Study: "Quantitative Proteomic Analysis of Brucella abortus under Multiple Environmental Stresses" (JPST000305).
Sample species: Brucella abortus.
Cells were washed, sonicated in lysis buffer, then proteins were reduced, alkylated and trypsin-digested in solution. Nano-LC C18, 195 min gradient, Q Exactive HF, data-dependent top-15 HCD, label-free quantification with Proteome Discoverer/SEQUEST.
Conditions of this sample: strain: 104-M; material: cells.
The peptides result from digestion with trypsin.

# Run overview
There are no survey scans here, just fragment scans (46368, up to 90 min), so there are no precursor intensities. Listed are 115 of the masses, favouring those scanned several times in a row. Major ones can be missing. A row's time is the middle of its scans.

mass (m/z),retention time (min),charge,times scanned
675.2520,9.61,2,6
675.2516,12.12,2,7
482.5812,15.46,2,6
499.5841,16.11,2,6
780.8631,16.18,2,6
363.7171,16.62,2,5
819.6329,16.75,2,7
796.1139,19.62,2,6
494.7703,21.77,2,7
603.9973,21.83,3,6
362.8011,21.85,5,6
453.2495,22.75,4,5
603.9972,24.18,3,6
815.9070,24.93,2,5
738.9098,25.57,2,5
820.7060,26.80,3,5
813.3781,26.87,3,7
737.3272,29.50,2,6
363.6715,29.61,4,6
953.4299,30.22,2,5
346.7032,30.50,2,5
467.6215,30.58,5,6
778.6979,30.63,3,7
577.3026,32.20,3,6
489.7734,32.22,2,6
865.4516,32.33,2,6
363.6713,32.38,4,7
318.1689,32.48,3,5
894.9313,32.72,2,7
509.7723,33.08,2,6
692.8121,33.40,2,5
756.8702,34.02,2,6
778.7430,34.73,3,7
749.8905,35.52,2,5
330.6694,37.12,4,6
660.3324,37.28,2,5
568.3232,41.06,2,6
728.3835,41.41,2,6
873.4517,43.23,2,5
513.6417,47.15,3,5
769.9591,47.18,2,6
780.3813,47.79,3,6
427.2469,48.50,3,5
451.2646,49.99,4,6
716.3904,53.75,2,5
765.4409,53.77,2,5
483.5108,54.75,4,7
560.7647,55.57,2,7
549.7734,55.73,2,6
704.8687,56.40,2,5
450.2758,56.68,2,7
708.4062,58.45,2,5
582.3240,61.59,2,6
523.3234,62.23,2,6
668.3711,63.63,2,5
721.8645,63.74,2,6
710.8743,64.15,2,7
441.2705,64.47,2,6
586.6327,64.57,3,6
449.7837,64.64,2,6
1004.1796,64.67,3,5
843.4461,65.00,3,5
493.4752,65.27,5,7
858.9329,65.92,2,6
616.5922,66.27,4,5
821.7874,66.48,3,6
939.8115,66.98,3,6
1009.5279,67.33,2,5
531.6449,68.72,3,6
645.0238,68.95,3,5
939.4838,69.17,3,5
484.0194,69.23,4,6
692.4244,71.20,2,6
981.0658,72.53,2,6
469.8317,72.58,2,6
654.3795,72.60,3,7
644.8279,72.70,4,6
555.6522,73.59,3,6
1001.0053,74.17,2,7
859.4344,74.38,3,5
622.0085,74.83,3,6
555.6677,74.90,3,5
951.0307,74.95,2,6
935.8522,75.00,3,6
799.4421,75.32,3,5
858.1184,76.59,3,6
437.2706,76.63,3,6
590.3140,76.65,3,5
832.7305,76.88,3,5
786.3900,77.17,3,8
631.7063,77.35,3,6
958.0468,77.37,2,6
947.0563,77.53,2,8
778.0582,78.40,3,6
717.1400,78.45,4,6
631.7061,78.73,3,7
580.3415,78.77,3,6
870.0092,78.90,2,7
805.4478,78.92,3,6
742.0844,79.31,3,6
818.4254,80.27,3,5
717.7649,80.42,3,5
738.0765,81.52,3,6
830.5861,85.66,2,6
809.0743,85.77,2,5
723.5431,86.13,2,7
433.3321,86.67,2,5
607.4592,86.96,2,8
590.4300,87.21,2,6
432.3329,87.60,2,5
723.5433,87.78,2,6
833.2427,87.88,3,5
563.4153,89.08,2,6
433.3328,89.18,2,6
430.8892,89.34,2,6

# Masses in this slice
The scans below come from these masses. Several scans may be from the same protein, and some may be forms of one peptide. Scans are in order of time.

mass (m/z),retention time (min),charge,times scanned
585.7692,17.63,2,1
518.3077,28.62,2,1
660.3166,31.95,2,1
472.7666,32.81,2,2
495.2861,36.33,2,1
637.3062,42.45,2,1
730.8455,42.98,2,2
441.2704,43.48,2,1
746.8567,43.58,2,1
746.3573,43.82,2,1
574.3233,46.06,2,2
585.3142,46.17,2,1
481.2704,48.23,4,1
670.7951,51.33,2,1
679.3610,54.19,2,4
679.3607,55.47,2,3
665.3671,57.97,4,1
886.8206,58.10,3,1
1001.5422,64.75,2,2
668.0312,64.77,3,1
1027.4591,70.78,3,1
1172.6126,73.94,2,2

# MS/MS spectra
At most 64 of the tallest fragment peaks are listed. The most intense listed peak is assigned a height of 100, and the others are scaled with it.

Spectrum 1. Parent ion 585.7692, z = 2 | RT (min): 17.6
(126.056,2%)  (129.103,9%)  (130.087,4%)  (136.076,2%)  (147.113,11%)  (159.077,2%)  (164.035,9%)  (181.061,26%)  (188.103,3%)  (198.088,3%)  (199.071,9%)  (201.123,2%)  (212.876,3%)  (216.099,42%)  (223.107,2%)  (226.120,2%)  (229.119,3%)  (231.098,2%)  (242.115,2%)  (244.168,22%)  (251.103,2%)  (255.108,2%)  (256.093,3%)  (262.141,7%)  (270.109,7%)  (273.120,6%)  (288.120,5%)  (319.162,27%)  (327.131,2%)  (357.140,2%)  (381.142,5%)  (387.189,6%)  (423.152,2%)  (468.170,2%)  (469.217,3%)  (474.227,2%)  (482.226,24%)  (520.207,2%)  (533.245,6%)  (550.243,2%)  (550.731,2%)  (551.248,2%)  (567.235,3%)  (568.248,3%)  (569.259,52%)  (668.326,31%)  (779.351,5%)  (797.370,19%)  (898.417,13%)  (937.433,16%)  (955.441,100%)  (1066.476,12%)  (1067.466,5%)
Possible peptides:
  SQGTEVSYGDK - 0.99
Peaks accounted for:
(126.056,2%) [none]  (129.103,9%) [y1-H2O]  (130.087,4%) [y1-NH3]  (136.076,2%) [imm Y]  (147.113,11%) [y1]  (159.077,2%) [int(GT)]  (164.035,9%) [none]  (181.061,26%) [none]  (188.103,3%) [a2]  (198.088,3%) [b2-H2O]  (199.071,9%) [b2-NH3]  (201.123,2%) [int(EV-CO)]  (212.876,3%) [none]  (216.099,42%) [b2]  (223.107,2%) [int(SY-CO)]  (226.120,2%) [none]  (229.119,3%) [int(EV)]  (231.098,2%) [int(TE)]  (242.115,2%) [none]  (244.168,22%) [none]  (251.103,2%) [int(SY)]  (255.108,2%) [b3-H2O]  (256.093,3%) [b3-NH3]  (262.141,7%) [y2]  (270.109,7%) [int(GTE-H2O)]  (273.120,6%) [b3]  (288.120,5%) [int(GTE)]  (319.162,27%) [y3]  (327.131,2%) [none]  (357.140,2%) [b4-NH3]  (381.142,5%) [none]  (387.189,6%) [int(GTEV)]  (423.152,2%) [int(SYGD)]  (468.170,2%) [none]  (469.217,3%) [y9-H2O++]  (474.227,2%) [none]  (482.226,24%) [y4]  (520.207,2%) [none]  (533.245,6%) [y10-H2O++]  (550.243,2%) [none]  (550.731,2%) [none]  (551.248,2%) [y5-H2O]  (567.235,3%) [none]  (568.248,3%) [none]  (569.259,52%) [y5]  (668.326,31%) [y6]  (779.351,5%) [y7-H2O]  (797.370,19%) [y7]  (898.417,13%) [y8]  (937.433,16%) [y9-H2O]  (955.441,100%) [y9]  (1066.476,12%) [y10-NH3]  (1067.466,5%) [none]

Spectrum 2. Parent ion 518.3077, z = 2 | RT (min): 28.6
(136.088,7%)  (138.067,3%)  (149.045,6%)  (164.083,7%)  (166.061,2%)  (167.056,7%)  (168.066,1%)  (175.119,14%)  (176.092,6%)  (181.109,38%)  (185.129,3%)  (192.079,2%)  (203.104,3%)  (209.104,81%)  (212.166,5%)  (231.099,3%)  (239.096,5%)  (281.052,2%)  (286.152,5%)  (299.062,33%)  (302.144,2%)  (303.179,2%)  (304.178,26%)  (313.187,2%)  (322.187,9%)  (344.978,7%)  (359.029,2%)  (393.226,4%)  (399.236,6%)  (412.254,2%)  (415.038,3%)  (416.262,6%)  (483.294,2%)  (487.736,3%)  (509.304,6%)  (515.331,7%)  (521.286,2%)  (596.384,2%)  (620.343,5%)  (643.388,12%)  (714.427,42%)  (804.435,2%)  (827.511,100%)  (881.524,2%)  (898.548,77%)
Possible peptides:
  HALAQVLQR - 0.99
Peaks accounted for:
(136.088,7%) [none]  (138.067,3%) [none]  (149.045,6%) [none]  (164.083,7%) [none]  (166.061,2%) [none]  (167.056,7%) [none]  (168.066,1%) [none]  (175.119,14%) [y1]  (176.092,6%) [none]  (181.109,38%) [a2]  (185.129,3%) [int(AL)]  (192.079,2%) [none]  (203.104,3%) [none]  (209.104,81%) [b2]  (212.166,5%) [none]  (231.099,3%) [none]  (239.096,5%) [none]  (281.052,2%) [none]  (286.152,5%) [y2-NH3]  (299.062,33%) [none]  (302.144,2%) [none]  (303.179,2%) [y2]  (304.178,26%) [b3-H2O]  (313.187,2%) [int(LAQ)]  (322.187,9%) [b3]  (344.978,7%) [none]  (359.029,2%) [none]  (393.226,4%) [b4]  (399.236,6%) [y3-NH3]  (412.254,2%) [int(LAQV)]  (415.038,3%) [none]  (416.262,6%) [y3]  (483.294,2%) [none]  (487.736,3%) [none]  (509.304,6%) [precursor-H2O++]  (515.331,7%) [y4]  (521.286,2%) [b5]  (596.384,2%) [none]  (620.343,5%) [none]  (643.388,12%) [y5]  (714.427,42%) [y6]  (804.435,2%) [none]  (827.511,100%) [y7]  (881.524,2%) [y8-NH3]  (898.548,77%) [y8]

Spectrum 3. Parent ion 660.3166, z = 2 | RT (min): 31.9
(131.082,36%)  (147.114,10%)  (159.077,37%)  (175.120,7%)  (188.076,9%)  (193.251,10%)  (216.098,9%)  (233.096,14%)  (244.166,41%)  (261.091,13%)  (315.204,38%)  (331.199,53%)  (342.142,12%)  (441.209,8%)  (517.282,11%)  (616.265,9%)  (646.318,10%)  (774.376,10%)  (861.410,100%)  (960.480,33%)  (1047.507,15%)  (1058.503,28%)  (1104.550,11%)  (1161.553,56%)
Possible peptides:
  SAGGSVSQEWSPK - 0.99
Peaks accounted for:
(131.082,36%) [a2]  (147.114,10%) [y1]  (159.077,37%) [b2]  (175.120,7%) [none]  (188.076,9%) [none]  (193.251,10%) [none]  (216.098,9%) [b3]  (233.096,14%) [none]  (244.166,41%) [y2]  (261.091,13%) [none]  (315.204,38%) [none]  (331.199,53%) [y3]  (342.142,12%) [b5-H2O]  (441.209,8%) [b6-H2O]  (517.282,11%) [y4]  (616.265,9%) [none]  (646.318,10%) [y5]  (774.376,10%) [y6]  (861.410,100%) [y7]  (960.480,33%) [y8]  (1047.507,15%) [y9]  (1058.503,28%) [none]  (1104.550,11%) [y10]  (1161.553,56%) [y11]

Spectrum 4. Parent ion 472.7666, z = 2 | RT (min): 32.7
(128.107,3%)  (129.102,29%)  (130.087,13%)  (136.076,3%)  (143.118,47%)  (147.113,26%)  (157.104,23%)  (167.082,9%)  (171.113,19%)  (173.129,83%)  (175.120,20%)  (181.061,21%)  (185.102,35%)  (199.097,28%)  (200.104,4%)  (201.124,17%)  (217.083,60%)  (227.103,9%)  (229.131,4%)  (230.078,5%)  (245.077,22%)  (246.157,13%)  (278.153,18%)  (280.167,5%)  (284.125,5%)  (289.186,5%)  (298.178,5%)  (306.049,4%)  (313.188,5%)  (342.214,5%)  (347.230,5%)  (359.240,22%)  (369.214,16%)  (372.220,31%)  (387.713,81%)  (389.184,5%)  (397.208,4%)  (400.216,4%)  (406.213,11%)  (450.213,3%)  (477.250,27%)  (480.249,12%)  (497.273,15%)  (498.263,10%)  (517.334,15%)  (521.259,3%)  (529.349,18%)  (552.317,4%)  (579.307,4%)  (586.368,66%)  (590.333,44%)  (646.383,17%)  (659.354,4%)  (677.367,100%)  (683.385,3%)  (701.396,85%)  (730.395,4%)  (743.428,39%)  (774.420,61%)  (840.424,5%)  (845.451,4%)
Possible peptides:
  VAPSLAQMK - 0.99
Peaks accounted for:
(128.107,3%) [none]  (129.102,29%) [y1-H2O]  (130.087,13%) [y1-NH3]  (136.076,3%) [none]  (143.118,47%) [a2]  (147.113,26%) [y1]  (157.104,23%) [none]  (167.082,9%) [none]  (171.113,19%) [b2]  (173.129,83%) [none]  (175.120,20%) [none]  (181.061,21%) [none]  (185.102,35%) [none]  (199.097,28%) [none]  (200.104,4%) [none]  (201.124,17%) [none]  (217.083,60%) [none]  (227.103,9%) [none]  (229.131,4%) [none]  (230.078,5%) [none]  (245.077,22%) [none]  (246.157,13%) [none]  (278.153,18%) [y2]  (280.167,5%) [int(PSL-H2O)]  (284.125,5%) [none]  (289.186,5%) [none]  (298.178,5%) [int(PSL)]  (306.049,4%) [none]  (313.188,5%) [int(LAQ)]  (342.214,5%) [none]  (347.230,5%) [none]  (359.240,22%) [none]  (369.214,16%) [int(APSL)]  (372.220,31%) [none]  (387.713,81%) [y7++]  (389.184,5%) [y3-NH3]  (397.208,4%) [none]  (400.216,4%) [none]  (406.213,11%) [y3]  (450.213,3%) [none]  (477.250,27%) [y4]  (480.249,12%) [none]  (497.273,15%) [int(PSLAQ)]  (498.263,10%) [none]  (517.334,15%) [none]  (521.259,3%) [none]  (529.349,18%) [none]  (552.317,4%) [none]  (579.307,4%) [none]  (586.368,66%) [none]  (590.333,44%) [y5]  (646.383,17%) [none]  (659.354,4%) [y6-H2O]  (677.367,100%) [y6]  (683.385,3%) [none]  (701.396,85%) [none]  (730.395,4%) [none]  (743.428,39%) [none]  (774.420,61%) [y7]  (840.424,5%) [none]  (845.451,4%) [y8]

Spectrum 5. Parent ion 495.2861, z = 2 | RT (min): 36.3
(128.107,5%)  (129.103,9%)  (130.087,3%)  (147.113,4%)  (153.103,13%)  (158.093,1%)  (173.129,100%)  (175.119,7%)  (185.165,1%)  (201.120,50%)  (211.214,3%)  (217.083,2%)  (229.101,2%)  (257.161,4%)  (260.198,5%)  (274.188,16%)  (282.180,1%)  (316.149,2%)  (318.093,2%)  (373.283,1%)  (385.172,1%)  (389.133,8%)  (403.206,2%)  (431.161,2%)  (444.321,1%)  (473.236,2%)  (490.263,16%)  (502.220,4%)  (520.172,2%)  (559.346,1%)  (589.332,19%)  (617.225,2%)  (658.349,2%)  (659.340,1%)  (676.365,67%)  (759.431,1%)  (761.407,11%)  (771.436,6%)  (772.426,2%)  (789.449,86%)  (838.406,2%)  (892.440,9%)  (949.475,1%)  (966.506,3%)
Possible peptides:
  TVISVSEVR - 0.99
Peaks accounted for:
(128.107,5%) [none]  (129.103,9%) [none]  (130.087,3%) [none]  (147.113,4%) [none]  (153.103,13%) [none]  (158.093,1%) [y1-NH3]  (173.129,100%) [a2]  (175.119,7%) [y1]  (185.165,1%) [none]  (201.120,50%) [none]  (211.214,3%) [none]  (217.083,2%) [int(SE)]  (229.101,2%) [none]  (257.161,4%) [y2-NH3]  (260.198,5%) [none]  (274.188,16%) [y2]  (282.180,1%) [none]  (316.149,2%) [int(VSE)]  (318.093,2%) [none]  (373.283,1%) [none]  (385.172,1%) [none]  (389.133,8%) [none]  (403.206,2%) [none]  (431.161,2%) [none]  (444.321,1%) [none]  (473.236,2%) [y4-NH3]  (490.263,16%) [y4]  (502.220,4%) [none]  (520.172,2%) [none]  (559.346,1%) [none]  (589.332,19%) [y5]  (617.225,2%) [none]  (658.349,2%) [y6-H2O]  (659.340,1%) [y6-NH3]  (676.365,67%) [y6]  (759.431,1%) [none]  (761.407,11%) [none]  (771.436,6%) [y7-H2O]  (772.426,2%) [y7-NH3]  (789.449,86%) [y7]  (838.406,2%) [none]  (892.440,9%) [none]  (949.475,1%) [none]  (966.506,3%) [none]

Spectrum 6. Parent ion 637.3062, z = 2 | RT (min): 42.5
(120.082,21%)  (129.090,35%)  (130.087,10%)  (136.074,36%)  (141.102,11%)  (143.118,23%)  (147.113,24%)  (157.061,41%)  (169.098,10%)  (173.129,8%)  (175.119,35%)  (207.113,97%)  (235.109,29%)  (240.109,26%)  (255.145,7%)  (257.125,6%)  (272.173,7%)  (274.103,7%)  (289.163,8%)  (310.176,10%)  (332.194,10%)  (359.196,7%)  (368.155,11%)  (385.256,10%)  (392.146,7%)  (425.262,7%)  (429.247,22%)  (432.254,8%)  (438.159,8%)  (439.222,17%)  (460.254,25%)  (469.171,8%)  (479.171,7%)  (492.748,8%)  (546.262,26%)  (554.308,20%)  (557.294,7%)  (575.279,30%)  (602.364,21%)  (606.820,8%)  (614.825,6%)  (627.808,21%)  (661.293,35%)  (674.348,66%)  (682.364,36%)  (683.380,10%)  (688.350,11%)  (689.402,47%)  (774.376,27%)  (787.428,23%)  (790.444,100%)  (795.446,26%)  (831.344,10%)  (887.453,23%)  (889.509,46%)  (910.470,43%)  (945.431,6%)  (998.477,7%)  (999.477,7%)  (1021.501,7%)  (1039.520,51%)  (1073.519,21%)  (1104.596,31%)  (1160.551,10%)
Possible peptides:
  IELGEADGAENR - 0.55
Peaks accounted for:
(120.082,21%) [none]  (129.090,35%) [none]  (130.087,10%) [none]  (136.074,36%) [none]  (141.102,11%) [none]  (143.118,23%) [none]  (147.113,24%) [none]  (157.061,41%) [none]  (169.098,10%) [none]  (173.129,8%) [none]  (175.119,35%) [y1]  (207.113,97%) [none]  (235.109,29%) [none]  (240.109,26%) [none]  (255.145,7%) [none]  (257.125,6%) [none]  (272.173,7%) [none]  (274.103,7%) [none]  (289.163,8%) [y2]  (310.176,10%) [none]  (332.194,10%) [none]  (359.196,7%) [none]  (368.155,11%) [none]  (385.256,10%) [none]  (392.146,7%) [none]  (425.262,7%) [none]  (429.247,22%) [none]  (432.254,8%) [none]  (438.159,8%) [none]  (439.222,17%) [none]  (460.254,25%) [none]  (469.171,8%) [none]  (479.171,7%) [none]  (492.748,8%) [none]  (546.262,26%) [y5]  (554.308,20%) [none]  (557.294,7%) [none]  (575.279,30%) [none]  (602.364,21%) [none]  (606.820,8%) [none]  (614.825,6%) [none]  (627.808,21%) [none]  (661.293,35%) [y6]  (674.348,66%) [none]  (682.364,36%) [none]  (683.380,10%) [none]  (688.350,11%) [none]  (689.402,47%) [none]  (774.376,27%) [none]  (787.428,23%) [none]  (790.444,100%) [none]  (795.446,26%) [none]  (831.344,10%) [none]  (887.453,23%) [none]  (889.509,46%) [none]  (910.470,43%) [none]  (945.431,6%) [none]  (998.477,7%) [none]  (999.477,7%) [none]  (1021.501,7%) [none]  (1039.520,51%) [none]  (1073.519,21%) [none]  (1104.596,31%) [none]  (1160.551,10%) [none]

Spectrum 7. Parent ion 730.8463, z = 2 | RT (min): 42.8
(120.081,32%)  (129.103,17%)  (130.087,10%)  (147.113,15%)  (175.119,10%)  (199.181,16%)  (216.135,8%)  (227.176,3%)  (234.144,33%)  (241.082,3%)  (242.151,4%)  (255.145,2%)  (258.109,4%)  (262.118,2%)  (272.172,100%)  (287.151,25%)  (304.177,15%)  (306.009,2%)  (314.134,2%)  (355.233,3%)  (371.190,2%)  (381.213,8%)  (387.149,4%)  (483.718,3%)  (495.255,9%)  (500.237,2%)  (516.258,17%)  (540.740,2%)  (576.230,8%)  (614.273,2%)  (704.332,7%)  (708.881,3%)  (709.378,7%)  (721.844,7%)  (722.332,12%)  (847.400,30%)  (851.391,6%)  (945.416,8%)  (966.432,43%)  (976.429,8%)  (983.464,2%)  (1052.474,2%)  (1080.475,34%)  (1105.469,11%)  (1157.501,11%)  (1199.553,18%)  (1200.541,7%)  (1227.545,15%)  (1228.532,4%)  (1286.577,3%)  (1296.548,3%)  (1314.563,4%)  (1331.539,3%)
Possible peptides:
  FRPDTSFDNFSK - 0.99
Peaks accounted for:
(120.081,32%) [imm F]  (129.103,17%) [y1-H2O]  (130.087,10%) [y1-NH3]  (147.113,15%) [y1]  (175.119,10%) [none]  (199.181,16%) [none]  (216.135,8%) [y2-H2O]  (227.176,3%) [none]  (234.144,33%) [y2]  (241.082,3%) [none]  (242.151,4%) [none]  (255.145,2%) [none]  (258.109,4%) [none]  (262.118,2%) [int(NF)]  (272.172,100%) [none]  (287.151,25%) [b2-NH3]  (304.177,15%) [b2]  (306.009,2%) [none]  (314.134,2%) [int(PDT)]  (355.233,3%) [none]  (371.190,2%) [none]  (381.213,8%) [y3]  (387.149,4%) [none]  (483.718,3%) [b8++]  (495.255,9%) [y4]  (500.237,2%) [none]  (516.258,17%) [b4]  (540.740,2%) [b9++]  (576.230,8%) [none]  (614.273,2%) [b10++]  (704.332,7%) [b6]  (708.881,3%) [none]  (709.378,7%) [none]  (721.844,7%) [precursor-H2O++]  (722.332,12%) [precursor-NH3++]  (847.400,30%) [none]  (851.391,6%) [b7]  (945.416,8%) [y8]  (966.432,43%) [b8]  (976.429,8%) [none]  (983.464,2%) [none]  (1052.474,2%) [a9]  (1080.475,34%) [b9]  (1105.469,11%) [none]  (1157.501,11%) [y10]  (1199.553,18%) [a10]  (1200.541,7%) [none]  (1227.545,15%) [b10]  (1228.532,4%) [none]  (1286.577,3%) [a11]  (1296.548,3%) [b11-H2O]  (1314.563,4%) [b11]  (1331.539,3%) [none]

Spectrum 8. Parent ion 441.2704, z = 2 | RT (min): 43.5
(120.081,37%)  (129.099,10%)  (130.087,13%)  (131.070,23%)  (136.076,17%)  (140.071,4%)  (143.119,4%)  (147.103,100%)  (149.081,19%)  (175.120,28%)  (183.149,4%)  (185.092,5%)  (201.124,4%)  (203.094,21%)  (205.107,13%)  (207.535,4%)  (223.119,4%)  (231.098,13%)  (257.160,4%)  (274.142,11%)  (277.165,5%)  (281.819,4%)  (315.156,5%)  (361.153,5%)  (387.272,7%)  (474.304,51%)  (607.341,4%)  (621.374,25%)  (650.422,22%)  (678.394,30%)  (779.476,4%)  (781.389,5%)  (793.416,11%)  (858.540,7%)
Possible peptides: not identified

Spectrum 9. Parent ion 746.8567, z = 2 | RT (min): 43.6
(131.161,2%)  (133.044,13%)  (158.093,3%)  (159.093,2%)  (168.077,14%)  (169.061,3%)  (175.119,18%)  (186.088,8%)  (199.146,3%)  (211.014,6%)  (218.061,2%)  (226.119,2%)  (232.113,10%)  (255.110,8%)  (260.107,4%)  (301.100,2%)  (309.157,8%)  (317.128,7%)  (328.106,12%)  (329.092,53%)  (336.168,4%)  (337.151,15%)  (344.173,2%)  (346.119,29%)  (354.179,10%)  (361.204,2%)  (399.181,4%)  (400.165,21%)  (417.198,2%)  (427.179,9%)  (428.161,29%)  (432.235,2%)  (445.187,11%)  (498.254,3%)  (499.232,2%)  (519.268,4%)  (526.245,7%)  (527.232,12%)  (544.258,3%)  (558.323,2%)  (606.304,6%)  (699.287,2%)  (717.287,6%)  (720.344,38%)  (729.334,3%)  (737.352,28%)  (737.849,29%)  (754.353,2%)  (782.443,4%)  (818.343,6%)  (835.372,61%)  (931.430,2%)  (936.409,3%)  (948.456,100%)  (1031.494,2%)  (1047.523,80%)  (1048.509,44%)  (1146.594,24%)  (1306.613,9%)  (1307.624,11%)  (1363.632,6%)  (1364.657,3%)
Possible peptides:
  QGC[Carbamidomethyl]VVIDNSSAWR via the M+1 peak - 0.99
Peaks accounted for:
(131.161,2%) [none]  (133.044,13%) [imm C(cam)]  (158.093,3%) [a2]  (159.093,2%) [imm W]  (168.077,14%) [b2-H2O]  (169.061,3%) [b2-NH3]  (175.119,18%) [y1]  (186.088,8%) [b2]  (199.146,3%) [int(VV)]  (211.014,6%) [none]  (218.061,2%) [int(GC[Carbamidomethyl])]  (226.119,2%) [none]  (232.113,10%) [int(C[Carbamidomethyl]V-CO)]  (255.110,8%) [none]  (260.107,4%) [int(C[Carbamidomethyl]V)]  (301.100,2%) [none]  (309.157,8%) [none]  (317.128,7%) [int(GC[Carbamidomethyl]V)]  (328.106,12%) [b3-H2O]  (329.092,53%) [b3-NH3]  (336.168,4%) [none]  (337.151,15%) [none]  (344.173,2%) [y2-NH3]  (346.119,29%) [b3]  (354.179,10%) [none]  (361.204,2%) [none]  (399.181,4%) [none]  (400.165,21%) [none]  (417.198,2%) [none]  (427.179,9%) [b4-H2O]  (428.161,29%) [b4-NH3]  (432.235,2%) [y3]  (445.187,11%) [b4]  (498.254,3%) [none]  (499.232,2%) [none]  (519.268,4%) [y4]  (526.245,7%) [b5-H2O]  (527.232,12%) [b5-NH3]  (544.258,3%) [b5]  (558.323,2%) [none]  (606.304,6%) [y5]  (699.287,2%) [none]  (717.287,6%) [none]  (720.344,38%) [y6]  (729.334,3%) [none]  (737.352,28%) [precursor-H2O++]  (737.849,29%) [precursor-NH3++]  (754.353,2%) [b7-H2O]  (782.443,4%) [none]  (818.343,6%) [y7-NH3]  (835.372,61%) [y7]  (931.430,2%) [y8-NH3]  (936.409,3%) [none]  (948.456,100%) [y8]  (1031.494,2%) [none]  (1047.523,80%) [y9]  (1048.509,44%) [none]  (1146.594,24%) [y10]  (1306.613,9%) [y11]  (1307.624,11%) [y11 13C]  (1363.632,6%) [none]  (1364.657,3%) [none]

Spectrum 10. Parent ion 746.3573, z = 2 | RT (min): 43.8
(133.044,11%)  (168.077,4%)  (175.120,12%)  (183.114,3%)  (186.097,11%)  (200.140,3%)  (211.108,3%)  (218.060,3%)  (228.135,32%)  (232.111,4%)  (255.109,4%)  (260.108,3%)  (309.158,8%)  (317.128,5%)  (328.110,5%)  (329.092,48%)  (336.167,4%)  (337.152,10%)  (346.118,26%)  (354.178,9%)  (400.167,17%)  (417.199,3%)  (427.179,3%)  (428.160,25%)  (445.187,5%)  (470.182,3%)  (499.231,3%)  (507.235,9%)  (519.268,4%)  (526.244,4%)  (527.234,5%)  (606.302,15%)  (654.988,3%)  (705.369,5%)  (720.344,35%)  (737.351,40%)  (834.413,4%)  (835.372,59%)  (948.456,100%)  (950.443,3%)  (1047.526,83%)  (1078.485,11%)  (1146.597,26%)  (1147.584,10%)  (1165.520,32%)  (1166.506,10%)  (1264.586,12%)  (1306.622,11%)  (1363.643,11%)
Possible peptides:
  QGC[Carbamidomethyl]VVIDNSSAWR - 0.99
Peaks accounted for:
(133.044,11%) [imm C(cam)]  (168.077,4%) [b2-H2O]  (175.120,12%) [y1]  (183.114,3%) [none]  (186.097,11%) [none]  (200.140,3%) [none]  (211.108,3%) [none]  (218.060,3%) [int(GC[Carbamidomethyl])]  (228.135,32%) [none]  (232.111,4%) [int(C[Carbamidomethyl]V-CO)]  (255.109,4%) [none]  (260.108,3%) [int(C[Carbamidomethyl]V)]  (309.158,8%) [none]  (317.128,5%) [int(GC[Carbamidomethyl]V)]  (328.110,5%) [b3-H2O]  (329.092,48%) [b3-NH3]  (336.167,4%) [none]  (337.152,10%) [none]  (346.118,26%) [b3]  (354.178,9%) [none]  (400.167,17%) [none]  (417.199,3%) [none]  (427.179,3%) [b4-H2O]  (428.160,25%) [b4-NH3]  (445.187,5%) [b4]  (470.182,3%) [none]  (499.231,3%) [none]  (507.235,9%) [none]  (519.268,4%) [y4]  (526.244,4%) [b5-H2O]  (527.234,5%) [b5-NH3]  (606.302,15%) [y5]  (654.988,3%) [none]  (705.369,5%) [none]  (720.344,35%) [y6]  (737.351,40%) [precursor-H2O++]  (834.413,4%) [none]  (835.372,59%) [y7]  (948.456,100%) [y8]  (950.443,3%) [none]  (1047.526,83%) [y9]  (1078.485,11%) [none]  (1146.597,26%) [y10]  (1147.584,10%) [none]  (1165.520,32%) [none]  (1166.506,10%) [none]  (1264.586,12%) [none]  (1306.622,11%) [y11]  (1363.643,11%) [y12]

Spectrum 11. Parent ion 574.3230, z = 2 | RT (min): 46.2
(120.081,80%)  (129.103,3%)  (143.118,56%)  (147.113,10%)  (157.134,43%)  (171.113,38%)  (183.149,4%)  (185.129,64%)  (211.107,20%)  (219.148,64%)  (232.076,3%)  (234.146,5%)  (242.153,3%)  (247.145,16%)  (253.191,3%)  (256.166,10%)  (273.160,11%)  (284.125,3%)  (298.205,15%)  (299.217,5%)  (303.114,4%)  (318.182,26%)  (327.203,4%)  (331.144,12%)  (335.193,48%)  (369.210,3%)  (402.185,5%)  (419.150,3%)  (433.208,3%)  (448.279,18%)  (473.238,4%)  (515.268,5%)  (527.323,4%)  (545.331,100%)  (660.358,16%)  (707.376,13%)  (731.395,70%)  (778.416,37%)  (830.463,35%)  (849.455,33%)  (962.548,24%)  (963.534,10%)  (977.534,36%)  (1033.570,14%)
Possible peptides:
  AVFVADPISTK - 0.99
Peaks accounted for:
(120.081,80%) [imm F]  (129.103,3%) [y1-H2O]  (143.118,56%) [a2]  (147.113,10%) [y1]  (157.134,43%) [none]  (171.113,38%) [b2]  (183.149,4%) [none]  (185.129,64%) [none]  (211.107,20%) [none]  (219.148,64%) [int(VF-CO)]  (232.076,3%) [none]  (234.146,5%) [none]  (242.153,3%) [none]  (247.145,16%) [int(VF)]  (253.191,3%) [none]  (256.166,10%) [none]  (273.160,11%) [none]  (284.125,3%) [int(ADP)]  (298.205,15%) [none]  (299.217,5%) [none]  (303.114,4%) [none]  (318.182,26%) [b3]  (327.203,4%) [none]  (331.144,12%) [none]  (335.193,48%) [y3]  (369.210,3%) [none]  (402.185,5%) [none]  (419.150,3%) [none]  (433.208,3%) [int(FVAD)]  (448.279,18%) [y4]  (473.238,4%) [none]  (515.268,5%) [none]  (527.323,4%) [y5-H2O]  (545.331,100%) [y5]  (660.358,16%) [y6]  (707.376,13%) [none]  (731.395,70%) [y7]  (778.416,37%) [none]  (830.463,35%) [y8]  (849.455,33%) [none]  (962.548,24%) [none]  (963.534,10%) [none]  (977.534,36%) [y9]  (1033.570,14%) [none]

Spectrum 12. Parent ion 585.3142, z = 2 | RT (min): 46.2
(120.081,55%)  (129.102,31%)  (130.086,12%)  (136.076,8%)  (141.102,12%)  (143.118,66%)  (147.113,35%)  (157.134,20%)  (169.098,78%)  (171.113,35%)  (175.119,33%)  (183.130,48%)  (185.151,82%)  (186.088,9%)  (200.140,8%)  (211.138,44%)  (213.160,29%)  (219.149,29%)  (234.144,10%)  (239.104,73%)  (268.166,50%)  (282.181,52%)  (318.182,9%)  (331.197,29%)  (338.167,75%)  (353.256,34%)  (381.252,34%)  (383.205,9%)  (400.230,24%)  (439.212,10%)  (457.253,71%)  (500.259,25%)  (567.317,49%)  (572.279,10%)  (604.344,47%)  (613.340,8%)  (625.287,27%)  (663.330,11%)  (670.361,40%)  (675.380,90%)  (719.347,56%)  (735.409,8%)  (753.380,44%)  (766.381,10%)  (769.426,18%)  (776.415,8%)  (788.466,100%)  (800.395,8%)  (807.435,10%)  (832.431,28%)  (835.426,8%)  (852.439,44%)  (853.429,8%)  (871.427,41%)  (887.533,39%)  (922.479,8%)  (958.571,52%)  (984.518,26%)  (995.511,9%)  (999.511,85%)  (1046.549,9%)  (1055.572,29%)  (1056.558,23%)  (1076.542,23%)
Relative to scan 11, this peptide measures about 21.98 Da heavier. Shared peaks include scan 11's b2, b3 and y1. Shifted by that mass: scan 11's y7 to 753.380, y8 to 852.439, y9 to 999.511.
Possible peptides:
  AVFVADPISTK, carrying a sodium ion in place of a proton (+21.982 Da) at an undetermined site - 0.90
Peaks accounted for:
(120.081,55%) [imm F]  (129.102,31%) [y1-H2O]  (130.086,12%) [y1-NH3]  (136.076,8%) [none]  (141.102,12%) [none]  (143.118,66%) [a2]  (147.113,35%) [y1]  (157.134,20%) [none]  (169.098,78%) [none]  (171.113,35%) [b2]  (175.119,33%) [none]  (183.130,48%) [none]  (185.151,82%) [none]  (186.088,9%) [none]  (200.140,8%) [none]  (211.138,44%) [none]  (213.160,29%) [none]  (219.149,29%) [none]  (234.144,10%) [none]  (239.104,73%) [none]  (268.166,50%) [none]  (282.181,52%) [none]  (318.182,9%) [b3]  (331.197,29%) [none]  (338.167,75%) [none]  (353.256,34%) [none]  (381.252,34%) [none]  (383.205,9%) [none]  (400.230,24%) [none]  (439.212,10%) [none]  (457.253,71%) [none]  (500.259,25%) [y9++]  (567.317,49%) [none]  (572.279,10%) [none]  (604.344,47%) [none]  (613.340,8%) [none]  (625.287,27%) [b6]  (663.330,11%) [none]  (670.361,40%) [none]  (675.380,90%) [none]  (719.347,56%) [none]  (735.409,8%) [none]  (753.380,44%) [y7]  (766.381,10%) [none]  (769.426,18%) [none]  (776.415,8%) [none]  (788.466,100%) [none]  (800.395,8%) [none]  (807.435,10%) [a8]  (832.431,28%) [none]  (835.426,8%) [b8]  (852.439,44%) [y8]  (853.429,8%) [none]  (871.427,41%) [none]  (887.533,39%) [none]  (922.479,8%) [b9]  (958.571,52%) [none]  (984.518,26%) [none]  (995.511,9%) [none]  (999.511,85%) [y9]  (1046.549,9%) [none]  (1055.572,29%) [none]  (1056.558,23%) [none]  (1076.542,23%) [none]

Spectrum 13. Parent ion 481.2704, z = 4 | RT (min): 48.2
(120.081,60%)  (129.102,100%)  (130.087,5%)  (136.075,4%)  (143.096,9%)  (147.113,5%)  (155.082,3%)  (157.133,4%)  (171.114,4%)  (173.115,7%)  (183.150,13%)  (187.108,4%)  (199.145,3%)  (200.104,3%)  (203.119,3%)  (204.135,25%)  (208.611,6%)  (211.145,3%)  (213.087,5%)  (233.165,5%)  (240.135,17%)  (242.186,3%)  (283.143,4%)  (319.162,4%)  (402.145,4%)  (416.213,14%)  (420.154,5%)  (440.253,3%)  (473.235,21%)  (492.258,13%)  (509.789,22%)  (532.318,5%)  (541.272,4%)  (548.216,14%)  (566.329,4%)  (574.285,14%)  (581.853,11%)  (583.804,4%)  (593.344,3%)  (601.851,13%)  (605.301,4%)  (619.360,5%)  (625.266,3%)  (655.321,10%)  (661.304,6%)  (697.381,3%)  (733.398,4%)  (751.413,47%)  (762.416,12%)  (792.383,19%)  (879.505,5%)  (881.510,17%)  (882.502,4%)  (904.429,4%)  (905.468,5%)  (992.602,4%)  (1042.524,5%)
Possible peptides:
  C[Carbamidomethyl]STAQLVVALKPLHDAAK - 0.99
Peaks accounted for:
(120.081,60%) [none]  (129.102,100%) [y1-H2O]  (130.087,5%) [y1-NH3]  (136.075,4%) [none]  (143.096,9%) [none]  (147.113,5%) [y1]  (155.082,3%) [none]  (157.133,4%) [none]  (171.114,4%) [none]  (173.115,7%) [none]  (183.150,13%) [none]  (187.108,4%) [none]  (199.145,3%) [none]  (200.104,3%) [none]  (203.119,3%) [none]  (204.135,25%) [none]  (208.611,6%) [none]  (211.145,3%) [none]  (213.087,5%) [none]  (233.165,5%) [none]  (240.135,17%) [none]  (242.186,3%) [none]  (283.143,4%) [none]  (319.162,4%) [none]  (402.145,4%) [b4-H2O]  (416.213,14%) [none]  (420.154,5%) [b4]  (440.253,3%) [y8++]  (473.235,21%) [none]  (492.258,13%) [none]  (509.789,22%) [none]  (532.318,5%) [y10++]  (541.272,4%) [y5]  (548.216,14%) [b5]  (566.329,4%) [none]  (574.285,14%) [none]  (581.853,11%) [y11++]  (583.804,4%) [none]  (593.344,3%) [none]  (601.851,13%) [none]  (605.301,4%) [none]  (619.360,5%) [none]  (625.266,3%) [none]  (655.321,10%) [none]  (661.304,6%) [b6]  (697.381,3%) [none]  (733.398,4%) [y7-H2O]  (751.413,47%) [y7]  (762.416,12%) [none]  (792.383,19%) [none]  (879.505,5%) [y8]  (881.510,17%) [y17++]  (882.502,4%) [none]  (904.429,4%) [none]  (905.468,5%) [none]  (992.602,4%) [y9]  (1042.524,5%) [none]

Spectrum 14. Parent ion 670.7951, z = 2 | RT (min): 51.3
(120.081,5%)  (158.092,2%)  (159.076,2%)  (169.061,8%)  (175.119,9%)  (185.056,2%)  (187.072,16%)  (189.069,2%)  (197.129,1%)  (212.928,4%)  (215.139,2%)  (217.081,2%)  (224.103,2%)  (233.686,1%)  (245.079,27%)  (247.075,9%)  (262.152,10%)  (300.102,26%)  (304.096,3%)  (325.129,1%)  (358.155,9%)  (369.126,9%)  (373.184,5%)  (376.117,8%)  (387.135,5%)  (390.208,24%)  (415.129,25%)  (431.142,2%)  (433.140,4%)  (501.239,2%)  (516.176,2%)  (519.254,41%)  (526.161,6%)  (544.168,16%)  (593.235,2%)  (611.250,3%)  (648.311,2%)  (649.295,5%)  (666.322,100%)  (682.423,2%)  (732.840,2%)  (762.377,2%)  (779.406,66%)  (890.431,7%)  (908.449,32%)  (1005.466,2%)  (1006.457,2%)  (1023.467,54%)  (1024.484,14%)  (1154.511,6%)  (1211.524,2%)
Possible peptides:
  EGMDELFEQSR - 0.99
Peaks accounted for:
(120.081,5%) [imm F]  (158.092,2%) [y1-NH3]  (159.076,2%) [a2]  (169.061,8%) [b2-H2O]  (175.119,9%) [y1]  (185.056,2%) [none]  (187.072,16%) [b2]  (189.069,2%) [int(GM)]  (197.129,1%) [none]  (212.928,4%) [none]  (215.139,2%) [none]  (217.081,2%) [int(DE-CO)]  (224.103,2%) [none]  (233.686,1%) [none]  (245.079,27%) [int(DE)]  (247.075,9%) [int(MD)]  (262.152,10%) [y2]  (300.102,26%) [b3-H2O]  (304.096,3%) [int(GMD)]  (325.129,1%) [none]  (358.155,9%) [none]  (369.126,9%) [none]  (373.184,5%) [y3-NH3]  (376.117,8%) [int(MDE)]  (387.135,5%) [none]  (390.208,24%) [y3]  (415.129,25%) [b4-H2O]  (431.142,2%) [none]  (433.140,4%) [b4]  (501.239,2%) [y4-H2O]  (516.176,2%) [none]  (519.254,41%) [y4]  (526.161,6%) [none]  (544.168,16%) [b5-H2O]  (593.235,2%) [none]  (611.250,3%) [none]  (648.311,2%) [y5-H2O]  (649.295,5%) [y5-NH3]  (666.322,100%) [y5]  (682.423,2%) [none]  (732.840,2%) [none]  (762.377,2%) [y6-NH3]  (779.406,66%) [y6]  (890.431,7%) [y7-H2O]  (908.449,32%) [y7]  (1005.466,2%) [y8-H2O]  (1006.457,2%) [y8-NH3]  (1023.467,54%) [y8]  (1024.484,14%) [none]  (1154.511,6%) [y9]  (1211.524,2%) [none]

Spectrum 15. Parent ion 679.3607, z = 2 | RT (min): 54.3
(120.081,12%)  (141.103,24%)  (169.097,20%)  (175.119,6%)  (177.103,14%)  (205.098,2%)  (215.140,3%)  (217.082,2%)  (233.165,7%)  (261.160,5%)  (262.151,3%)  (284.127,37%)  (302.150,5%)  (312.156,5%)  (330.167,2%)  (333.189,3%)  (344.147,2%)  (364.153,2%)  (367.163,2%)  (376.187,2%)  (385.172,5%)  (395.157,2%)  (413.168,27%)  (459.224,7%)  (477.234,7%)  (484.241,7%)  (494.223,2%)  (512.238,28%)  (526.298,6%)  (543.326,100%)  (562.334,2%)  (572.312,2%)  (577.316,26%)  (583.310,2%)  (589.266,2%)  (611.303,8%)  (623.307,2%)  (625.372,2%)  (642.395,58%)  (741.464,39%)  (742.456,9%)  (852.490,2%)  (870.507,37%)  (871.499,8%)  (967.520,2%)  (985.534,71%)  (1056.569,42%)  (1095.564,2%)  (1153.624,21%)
Possible peptides:
  GFPADEVVPLASR - 0.99
Peaks accounted for:
(120.081,12%) [imm F]  (141.103,24%) [int(PA-CO)]  (169.097,20%) [int(PA)]  (175.119,6%) [y1]  (177.103,14%) [a2]  (205.098,2%) [b2]  (215.140,3%) [none]  (217.082,2%) [none]  (233.165,7%) [none]  (261.160,5%) [none]  (262.151,3%) [y2]  (284.127,37%) [int(PAD)]  (302.150,5%) [b3]  (312.156,5%) [none]  (330.167,2%) [none]  (333.189,3%) [y3]  (344.147,2%) [int(DEV)]  (364.153,2%) [none]  (367.163,2%) [none]  (376.187,2%) [none]  (385.172,5%) [none]  (395.157,2%) [none]  (413.168,27%) [int(PADE)]  (459.224,7%) [none]  (477.234,7%) [none]  (484.241,7%) [none]  (494.223,2%) [none]  (512.238,28%) [int(PADEV)]  (526.298,6%) [y5-NH3]  (543.326,100%) [y5]  (562.334,2%) [none]  (572.312,2%) [none]  (577.316,26%) [y11++]  (583.310,2%) [none]  (589.266,2%) [none]  (611.303,8%) [int(PADEVV)]  (623.307,2%) [none]  (625.372,2%) [y6-NH3]  (642.395,58%) [y6]  (741.464,39%) [y7]  (742.456,9%) [none]  (852.490,2%) [y8-H2O]  (870.507,37%) [y8]  (871.499,8%) [none]  (967.520,2%) [y9-H2O]  (985.534,71%) [y9]  (1056.569,42%) [y10]  (1095.564,2%) [none]  (1153.624,21%) [y11]

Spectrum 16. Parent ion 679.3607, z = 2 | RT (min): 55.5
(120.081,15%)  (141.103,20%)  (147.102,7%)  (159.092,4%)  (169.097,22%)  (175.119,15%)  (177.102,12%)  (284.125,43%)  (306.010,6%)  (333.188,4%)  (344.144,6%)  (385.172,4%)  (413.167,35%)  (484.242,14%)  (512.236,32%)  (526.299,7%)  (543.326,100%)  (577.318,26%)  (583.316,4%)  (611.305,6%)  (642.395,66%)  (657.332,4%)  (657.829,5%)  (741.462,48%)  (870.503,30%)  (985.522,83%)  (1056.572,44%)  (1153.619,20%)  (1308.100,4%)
Same precursor as scan 15. The peaks in common include that scan's y5, y6, y7, y8, y9, y10, y11 and y11++.
Possible peptides:
  GFPADEVVPLASR - 0.99
Peaks accounted for:
(120.081,15%) [imm F]  (141.103,20%) [int(PA-CO)]  (147.102,7%) [none]  (159.092,4%) [none]  (169.097,22%) [int(PA)]  (175.119,15%) [y1]  (177.102,12%) [a2]  (284.125,43%) [int(PAD)]  (306.010,6%) [none]  (333.188,4%) [y3]  (344.144,6%) [int(DEV)]  (385.172,4%) [none]  (413.167,35%) [int(PADE)]  (484.242,14%) [none]  (512.236,32%) [int(PADEV)]  (526.299,7%) [y5-NH3]  (543.326,100%) [y5]  (577.318,26%) [y11++]  (583.316,4%) [none]  (611.305,6%) [int(PADEVV)]  (642.395,66%) [y6]  (657.332,4%) [none]  (657.829,5%) [none]  (741.462,48%) [y7]  (870.503,30%) [y8]  (985.522,83%) [y9]  (1056.572,44%) [y10]  (1153.619,20%) [y11]  (1308.100,4%) [none]

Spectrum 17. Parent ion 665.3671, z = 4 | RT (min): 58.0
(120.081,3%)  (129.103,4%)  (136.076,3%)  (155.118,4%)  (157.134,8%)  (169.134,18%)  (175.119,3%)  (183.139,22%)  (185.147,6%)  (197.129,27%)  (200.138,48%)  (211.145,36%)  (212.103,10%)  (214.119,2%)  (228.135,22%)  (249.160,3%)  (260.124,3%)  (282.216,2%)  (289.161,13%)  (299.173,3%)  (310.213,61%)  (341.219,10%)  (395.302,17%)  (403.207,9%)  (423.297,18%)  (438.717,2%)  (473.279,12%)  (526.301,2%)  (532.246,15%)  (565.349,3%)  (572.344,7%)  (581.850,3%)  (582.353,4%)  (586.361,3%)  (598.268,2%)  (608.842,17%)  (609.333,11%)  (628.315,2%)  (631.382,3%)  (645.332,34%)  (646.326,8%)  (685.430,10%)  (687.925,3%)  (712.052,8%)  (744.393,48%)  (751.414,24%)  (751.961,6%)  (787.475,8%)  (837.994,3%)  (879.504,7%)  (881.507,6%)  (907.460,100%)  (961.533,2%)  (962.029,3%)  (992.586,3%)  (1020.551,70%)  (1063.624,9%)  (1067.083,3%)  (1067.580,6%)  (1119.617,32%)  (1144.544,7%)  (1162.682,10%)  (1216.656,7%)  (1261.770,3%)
Compared with scan 13, this peptide measures about 736.39 Da heavier. Shared peaks include scan 13's y7, y8, y9, y11++ and y17++.
Possible peptides:
  NIIANPNC[Carbamidomethyl]STAQLVVALKPLHDAAK - 0.99
Peaks accounted for:
(120.081,3%) [none]  (129.103,4%) [y1-H2O]  (136.076,3%) [none]  (155.118,4%) [none]  (157.134,8%) [none]  (169.134,18%) [none]  (175.119,3%) [none]  (183.139,22%) [none]  (185.147,6%) [none]  (197.129,27%) [none]  (200.138,48%) [a2]  (211.145,36%) [none]  (212.103,10%) [none]  (214.119,2%) [none]  (228.135,22%) [b2]  (249.160,3%) [none]  (260.124,3%) [int(STA)]  (282.216,2%) [none]  (289.161,13%) [none]  (299.173,3%) [int(IAN)]  (310.213,61%) [none]  (341.219,10%) [b3]  (395.302,17%) [none]  (403.207,9%) [none]  (423.297,18%) [none]  (438.717,2%) [none]  (473.279,12%) [none]  (526.301,2%) [b5]  (532.246,15%) [none]  (565.349,3%) [none]  (572.344,7%) [none]  (581.850,3%) [y11++]  (582.353,4%) [y11++ 13C]  (586.361,3%) [none]  (598.268,2%) [none]  (608.842,17%) [none]  (609.333,11%) [none]  (628.315,2%) [none]  (631.382,3%) [y12++]  (645.332,34%) [none]  (646.326,8%) [none]  (685.430,10%) [none]  (687.925,3%) [y13++]  (712.052,8%) [none]  (744.393,48%) [none]  (751.414,24%) [y7]  (751.961,6%) [y14++]  (787.475,8%) [y15++]  (837.994,3%) [y16++]  (879.504,7%) [y8]  (881.507,6%) [y17++]  (907.460,100%) [none]  (961.533,2%) [y18++]  (962.029,3%) [y18++ 13C]  (992.586,3%) [y9]  (1020.551,70%) [none]  (1063.624,9%) [y10]  (1067.083,3%) [y20++]  (1067.580,6%) [y20++ 13C]  (1119.617,32%) [b21-NH3++]  (1144.544,7%) [none]  (1162.682,10%) [y11]  (1216.656,7%) [none]  (1261.770,3%) [y12]
Further peaks fit a co-eluting peptide: LPVIYVIENNR (2+, m/z 665.38): y1 175.119, b2 211.145, y2 289.161, b3 310.213, y3 403.207, b4 423.297, y4 532.246, b5 586.361, y5 645.332, b6 685.430, y7 907.460, y8 1020.551

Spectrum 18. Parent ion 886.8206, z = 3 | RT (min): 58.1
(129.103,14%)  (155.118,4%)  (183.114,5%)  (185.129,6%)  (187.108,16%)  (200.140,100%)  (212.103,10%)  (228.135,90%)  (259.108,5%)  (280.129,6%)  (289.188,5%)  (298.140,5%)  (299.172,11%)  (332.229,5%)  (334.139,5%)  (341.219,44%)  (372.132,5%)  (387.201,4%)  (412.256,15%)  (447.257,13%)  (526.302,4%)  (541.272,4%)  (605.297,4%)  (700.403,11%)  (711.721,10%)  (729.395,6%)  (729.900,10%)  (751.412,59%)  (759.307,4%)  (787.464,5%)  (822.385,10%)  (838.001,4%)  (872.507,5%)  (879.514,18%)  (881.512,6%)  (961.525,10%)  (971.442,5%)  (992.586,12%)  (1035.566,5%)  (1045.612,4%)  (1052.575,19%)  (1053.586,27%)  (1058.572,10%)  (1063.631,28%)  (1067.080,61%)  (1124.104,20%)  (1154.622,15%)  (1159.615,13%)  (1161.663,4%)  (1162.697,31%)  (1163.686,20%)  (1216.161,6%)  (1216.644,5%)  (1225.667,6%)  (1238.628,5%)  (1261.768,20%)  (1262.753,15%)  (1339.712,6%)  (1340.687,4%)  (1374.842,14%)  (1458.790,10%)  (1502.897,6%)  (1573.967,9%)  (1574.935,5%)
Same neutral mass as scan 17, in a different charge state and at about the same time. Recurring here: scan 17's y10, y11, y12, y15++, y16++, y17++, y18++ and y20++.
Possible peptides:
  NIIANPNC[Carbamidomethyl]STAQLVVALKPLHDAAK - 0.99
Peaks accounted for:
(129.103,14%) [y1-H2O]  (155.118,4%) [none]  (183.114,5%) [none]  (185.129,6%) [int(IA)]  (187.108,16%) [none]  (200.140,100%) [a2]  (212.103,10%) [int(NP)]  (228.135,90%) [b2]  (259.108,5%) [none]  (280.129,6%) [none]  (289.188,5%) [y3]  (298.140,5%) [none]  (299.172,11%) [int(IAN)]  (332.229,5%) [none]  (334.139,5%) [none]  (341.219,44%) [b3]  (372.132,5%) [int(PNC[Carbamidomethyl])]  (387.201,4%) [none]  (412.256,15%) [b4]  (447.257,13%) [none]  (526.302,4%) [b5]  (541.272,4%) [y5]  (605.297,4%) [none]  (700.403,11%) [none]  (711.721,10%) [none]  (729.395,6%) [none]  (729.900,10%) [none]  (751.412,59%) [y7]  (759.307,4%) [none]  (787.464,5%) [y15++]  (822.385,10%) [none]  (838.001,4%) [y16++]  (872.507,5%) [y17-H2O++]  (879.514,18%) [y8]  (881.512,6%) [y17++]  (961.525,10%) [y18++]  (971.442,5%) [none]  (992.586,12%) [y9]  (1035.566,5%) [none]  (1045.612,4%) [y10-H2O]  (1052.575,19%) [none]  (1053.586,27%) [none]  (1058.572,10%) [y20-NH3++]  (1063.631,28%) [y10]  (1067.080,61%) [y20++]  (1124.104,20%) [y21++]  (1154.622,15%) [none]  (1159.615,13%) [y22++]  (1161.663,4%) [none]  (1162.697,31%) [y11]  (1163.686,20%) [none]  (1216.161,6%) [y23++]  (1216.644,5%) [none]  (1225.667,6%) [none]  (1238.628,5%) [none]  (1261.768,20%) [y12]  (1262.753,15%) [none]  (1339.712,6%) [none]  (1340.687,4%) [none]  (1374.842,14%) [y13]  (1458.790,10%) [none]  (1502.897,6%) [y14]  (1573.967,9%) [y15]  (1574.935,5%) [none]

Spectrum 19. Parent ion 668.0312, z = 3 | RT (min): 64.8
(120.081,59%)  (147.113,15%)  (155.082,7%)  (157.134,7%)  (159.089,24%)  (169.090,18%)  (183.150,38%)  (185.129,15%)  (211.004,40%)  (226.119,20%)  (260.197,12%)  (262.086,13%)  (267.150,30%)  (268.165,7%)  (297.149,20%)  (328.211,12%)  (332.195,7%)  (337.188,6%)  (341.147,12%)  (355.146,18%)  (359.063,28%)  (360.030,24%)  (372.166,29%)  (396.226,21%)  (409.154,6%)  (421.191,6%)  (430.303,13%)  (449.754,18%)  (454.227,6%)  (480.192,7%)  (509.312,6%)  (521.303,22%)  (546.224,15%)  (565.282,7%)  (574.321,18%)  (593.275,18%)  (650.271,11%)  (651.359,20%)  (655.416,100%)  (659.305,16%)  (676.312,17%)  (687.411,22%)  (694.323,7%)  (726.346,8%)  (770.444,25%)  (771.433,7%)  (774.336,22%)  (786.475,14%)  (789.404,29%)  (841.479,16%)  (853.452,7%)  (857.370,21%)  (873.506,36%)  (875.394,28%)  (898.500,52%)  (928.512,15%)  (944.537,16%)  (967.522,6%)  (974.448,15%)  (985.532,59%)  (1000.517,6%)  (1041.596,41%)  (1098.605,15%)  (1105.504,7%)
Possible peptides:
  IATC[Carbamidomethyl]FITPLGSADPQAVIK - 0.98
Peaks accounted for:
(120.081,59%) [imm F]  (147.113,15%) [y1]  (155.082,7%) [none]  (157.134,7%) [a2]  (159.089,24%) [none]  (169.090,18%) [none]  (183.150,38%) [none]  (185.129,15%) [b2]  (211.004,40%) [none]  (226.119,20%) [none]  (260.197,12%) [y2]  (262.086,13%) [none]  (267.150,30%) [none]  (268.165,7%) [b3-H2O]  (297.149,20%) [none]  (328.211,12%) [y6++]  (332.195,7%) [none]  (337.188,6%) [none]  (341.147,12%) [int(DPQ)]  (355.146,18%) [none]  (359.063,28%) [none]  (360.030,24%) [none]  (372.166,29%) [none]  (396.226,21%) [int(PQAV)]  (409.154,6%) [int(TC[Carbamidomethyl]F)]  (421.191,6%) [int(C[Carbamidomethyl]FI)]  (430.303,13%) [y4]  (449.754,18%) [none]  (454.227,6%) [none]  (480.192,7%) [int(ATC[Carbamidomethyl]F)]  (509.312,6%) [int(PQAVI)]  (521.303,22%) [none]  (546.224,15%) [none]  (565.282,7%) [a5]  (574.321,18%) [none]  (593.275,18%) [b5]  (650.271,11%) [none]  (651.359,20%) [none]  (655.416,100%) [y6]  (659.305,16%) [none]  (676.312,17%) [none]  (687.411,22%) [none]  (694.323,7%) [none]  (726.346,8%) [none]  (770.444,25%) [y7]  (771.433,7%) [none]  (774.336,22%) [none]  (786.475,14%) [none]  (789.404,29%) [b7-H2O]  (841.479,16%) [y8]  (853.452,7%) [none]  (857.370,21%) [none]  (873.506,36%) [none]  (875.394,28%) [none]  (898.500,52%) [none]  (928.512,15%) [y9]  (944.537,16%) [none]  (967.522,6%) [y10-H2O]  (974.448,15%) [none]  (985.532,59%) [y10]  (1000.517,6%) [none]  (1041.596,41%) [none]  (1098.605,15%) [none]  (1105.504,7%) [none]

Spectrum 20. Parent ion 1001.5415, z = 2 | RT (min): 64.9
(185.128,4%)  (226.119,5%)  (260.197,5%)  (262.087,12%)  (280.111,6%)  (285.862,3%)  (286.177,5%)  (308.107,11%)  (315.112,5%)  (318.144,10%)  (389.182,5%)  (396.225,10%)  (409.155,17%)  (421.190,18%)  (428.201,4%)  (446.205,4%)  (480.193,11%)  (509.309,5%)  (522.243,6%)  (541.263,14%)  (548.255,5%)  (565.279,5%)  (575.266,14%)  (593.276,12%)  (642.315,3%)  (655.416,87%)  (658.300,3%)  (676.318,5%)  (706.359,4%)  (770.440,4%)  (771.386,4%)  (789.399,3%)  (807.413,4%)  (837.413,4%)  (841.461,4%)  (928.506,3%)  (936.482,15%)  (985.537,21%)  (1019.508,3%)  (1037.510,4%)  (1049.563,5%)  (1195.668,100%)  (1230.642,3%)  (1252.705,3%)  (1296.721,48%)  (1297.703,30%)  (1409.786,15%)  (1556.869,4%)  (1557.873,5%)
Same neutral mass as scan 19, at another charge and at about the same time. Shared peaks include that scan's b2, b5, y2, y6, y7, y8, y9 and y10.
Possible peptides:
  IATC[Carbamidomethyl]FITPLGSADPQAVIK - 0.99
Peaks accounted for:
(185.128,4%) [b2]  (226.119,5%) [int(PQ)]  (260.197,5%) [y2]  (262.087,12%) [int(TC[Carbamidomethyl])]  (280.111,6%) [int(C[Carbamidomethyl]F-CO)]  (285.862,3%) [none]  (286.177,5%) [b3]  (308.107,11%) [int(C[Carbamidomethyl]F)]  (315.112,5%) [none]  (318.144,10%) [none]  (389.182,5%) [none]  (396.225,10%) [int(PQAV)]  (409.155,17%) [int(TC[Carbamidomethyl]F)]  (421.190,18%) [int(C[Carbamidomethyl]FI)]  (428.201,4%) [b4-H2O]  (446.205,4%) [b4]  (480.193,11%) [int(ATC[Carbamidomethyl]F)]  (509.309,5%) [int(PQAVI)]  (522.243,6%) [none]  (541.263,14%) [int(PLGSAD)]  (548.255,5%) [none]  (565.279,5%) [a5]  (575.266,14%) [b5-H2O]  (593.276,12%) [b5]  (642.315,3%) [none]  (655.416,87%) [y6]  (658.300,3%) [none]  (676.318,5%) [none]  (706.359,4%) [b6]  (770.440,4%) [y7]  (771.386,4%) [none]  (789.399,3%) [b7-H2O]  (807.413,4%) [b7]  (837.413,4%) [none]  (841.461,4%) [y8]  (928.506,3%) [y9]  (936.482,15%) [y18-NH3++]  (985.537,21%) [y10]  (1019.508,3%) [none]  (1037.510,4%) [none]  (1049.563,5%) [none]  (1195.668,100%) [y12]  (1230.642,3%) [none]  (1252.705,3%) [none]  (1296.721,48%) [y13]  (1297.703,30%) [none]  (1409.786,15%) [y14]  (1556.869,4%) [y15]  (1557.873,5%) [y15 13C]

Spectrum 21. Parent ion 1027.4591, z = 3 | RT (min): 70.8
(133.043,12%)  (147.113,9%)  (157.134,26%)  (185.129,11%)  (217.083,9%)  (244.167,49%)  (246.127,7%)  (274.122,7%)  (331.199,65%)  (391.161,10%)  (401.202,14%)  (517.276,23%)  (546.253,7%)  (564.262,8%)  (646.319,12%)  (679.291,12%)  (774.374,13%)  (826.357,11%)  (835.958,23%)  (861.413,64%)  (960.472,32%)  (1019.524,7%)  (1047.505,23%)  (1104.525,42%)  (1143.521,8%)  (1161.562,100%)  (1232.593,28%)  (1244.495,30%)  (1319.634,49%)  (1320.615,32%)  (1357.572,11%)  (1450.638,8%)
Compared with scan 3, this peptide measures about 1760.74 Da heavier. Shared peaks include that scan's y3, y4, y5, y6, y7, y8, y9 and y11.
Possible peptides:
  ALDTYDFSDTDIC[Carbamidomethyl]LMSAGGSVSQEWSPK - 0.99
Peaks accounted for:
(133.043,12%) [imm C(cam)]  (147.113,9%) [y1]  (157.134,26%) [a2]  (185.129,11%) [b2]  (217.083,9%) [int(DT)]  (244.167,49%) [y2]  (246.127,7%) [int(IC[Carbamidomethyl]-CO)]  (274.122,7%) [int(IC[Carbamidomethyl])]  (331.199,65%) [y3]  (391.161,10%) [none]  (401.202,14%) [b4]  (517.276,23%) [y4]  (546.253,7%) [b5-H2O]  (564.262,8%) [b5]  (646.319,12%) [y5]  (679.291,12%) [b6]  (774.374,13%) [y6]  (826.357,11%) [b7]  (835.958,23%) [none]  (861.413,64%) [y7]  (960.472,32%) [y8]  (1019.524,7%) [none]  (1047.505,23%) [y9]  (1104.525,42%) [y10]  (1143.521,8%) [y11-H2O]  (1161.562,100%) [y11]  (1232.593,28%) [y12]  (1244.495,30%) [b11]  (1319.634,49%) [y13]  (1320.615,32%) [none]  (1357.572,11%) [b12]  (1450.638,8%) [y14]

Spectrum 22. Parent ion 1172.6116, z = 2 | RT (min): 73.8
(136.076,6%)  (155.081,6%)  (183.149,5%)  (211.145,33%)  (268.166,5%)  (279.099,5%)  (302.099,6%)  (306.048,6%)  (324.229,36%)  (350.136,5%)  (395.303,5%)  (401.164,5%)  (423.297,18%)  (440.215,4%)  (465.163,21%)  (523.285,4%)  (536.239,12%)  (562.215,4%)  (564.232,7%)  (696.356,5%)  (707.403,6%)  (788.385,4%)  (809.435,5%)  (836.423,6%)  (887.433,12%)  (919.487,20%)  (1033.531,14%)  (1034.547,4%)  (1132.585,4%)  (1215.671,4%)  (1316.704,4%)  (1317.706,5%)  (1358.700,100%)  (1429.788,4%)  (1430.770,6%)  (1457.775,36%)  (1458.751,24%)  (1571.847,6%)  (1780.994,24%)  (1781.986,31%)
Possible peptides:
  YDADVPLIVPEVNPDAIAGFTK - 0.99
Peaks accounted for:
(136.076,6%) [imm Y]  (155.081,6%) [none]  (183.149,5%) [int(PL-CO)]  (211.145,33%) [int(PL)]  (268.166,5%) [none]  (279.099,5%) [b2]  (302.099,6%) [int(DAD)]  (306.048,6%) [none]  (324.229,36%) [int(PLI)]  (350.136,5%) [b3]  (395.303,5%) [none]  (401.164,5%) [none]  (423.297,18%) [int(VPLI)]  (440.215,4%) [int(PEVN)]  (465.163,21%) [b4]  (523.285,4%) [y5]  (536.239,12%) [a5]  (562.215,4%) [none]  (564.232,7%) [b5]  (696.356,5%) [none]  (707.403,6%) [y7]  (788.385,4%) [none]  (809.435,5%) [none]  (836.423,6%) [none]  (887.433,12%) [b8]  (919.487,20%) [y9]  (1033.531,14%) [y10]  (1034.547,4%) [none]  (1132.585,4%) [y11]  (1215.671,4%) [none]  (1316.704,4%) [none]  (1317.706,5%) [none]  (1358.700,100%) [y13]  (1429.788,4%) [none]  (1430.770,6%) [none]  (1457.775,36%) [y14]  (1458.751,24%) [none]  (1571.847,6%) [none]  (1780.994,24%) [y17]  (1781.986,31%) [y17 13C]

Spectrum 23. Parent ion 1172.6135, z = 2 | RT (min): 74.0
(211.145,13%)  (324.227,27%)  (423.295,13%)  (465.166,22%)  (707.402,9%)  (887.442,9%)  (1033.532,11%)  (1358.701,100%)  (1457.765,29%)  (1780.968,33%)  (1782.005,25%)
Same precursor as scan 22 and at about the same time. The peaks in common include scan 22's b4, b8, y7, y10, y13, y14 and y17.
Possible peptides:
  YDADVPLIVPEVNPDAIAGFTK - 0.90
Peaks accounted for:
(211.145,13%) [int(PL)]  (324.227,27%) [int(PLI)]  (423.295,13%) [int(VPLI)]  (465.166,22%) [b4]  (707.402,9%) [y7]  (887.442,9%) [b8]  (1033.532,11%) [y10]  (1358.701,100%) [y13]  (1457.765,29%) [y14]  (1780.968,33%) [y17]  (1782.005,25%) [none]

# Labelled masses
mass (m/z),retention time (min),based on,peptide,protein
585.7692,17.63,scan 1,SQGTEVSYGDK,asd
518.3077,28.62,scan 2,HALAQVLQR,rbfA
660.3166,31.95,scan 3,SAGGSVSQEWSPK,asd
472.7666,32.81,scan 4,VAPSLAQMK,rbfA
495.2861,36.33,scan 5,TVISVSEVR,rbfA
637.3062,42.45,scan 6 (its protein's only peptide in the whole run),IELGEADGAENR (uncertain),"potA, if the peptide is right (rests on one peptide)"
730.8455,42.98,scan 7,FRPDTSFDNFSK,rbfA
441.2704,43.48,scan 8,unknown,-
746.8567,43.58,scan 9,QGC[Carbamidomethyl]VVIDNSSAWR via the M+1 peak,asd
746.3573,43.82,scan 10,QGC[Carbamidomethyl]VVIDNSSAWR,asd
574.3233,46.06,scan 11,AVFVADPISTK,asd
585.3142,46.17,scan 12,"AVFVADPISTK and a sodium ion in place of a proton (+21.982 Da), position not fixed by the fragments",asd
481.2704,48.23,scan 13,C[Carbamidomethyl]STAQLVVALKPLHDAAK,asd
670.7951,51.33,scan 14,EGMDELFEQSR,asd
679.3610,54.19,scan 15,GFPADEVVPLASR,asd
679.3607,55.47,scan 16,GFPADEVVPLASR,asd
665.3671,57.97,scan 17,NIIANPNC[Carbamidomethyl]STAQLVVALKPLHDAAK,asd
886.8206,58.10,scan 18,NIIANPNC[Carbamidomethyl]STAQLVVALKPLHDAAK,asd
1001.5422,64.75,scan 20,IATC[Carbamidomethyl]FITPLGSADPQAVIK,rbfA
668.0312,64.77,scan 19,IATC[Carbamidomethyl]FITPLGSADPQAVIK,rbfA
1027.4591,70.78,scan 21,ALDTYDFSDTDIC[Carbamidomethyl]LMSAGGSVSQEWSPK,asd
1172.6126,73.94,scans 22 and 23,YDADVPLIVPEVNPDAIAGFTK,asd

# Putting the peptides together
- Scans 1, 3, 9, 10, 11, 12, 13, 14, 15, 16, 17, 18, 21, 22 and 23: 10 peptides of Aspartate-semialdehyde dehydrogenase (asd, Q579A8). These scans cover residues 26-38, 40-50, 56-83, 87-121, 123-147 and 165-186 of its 344 residues.
- Scans 2, 4, 5, 7, 19 and 20: 5 peptides of Ribosome-binding factor A (rbfA, Q57A99). These scans cover residues 26-34, 45-53, 60-78, 91-99 and 106-117 of its 150 residues.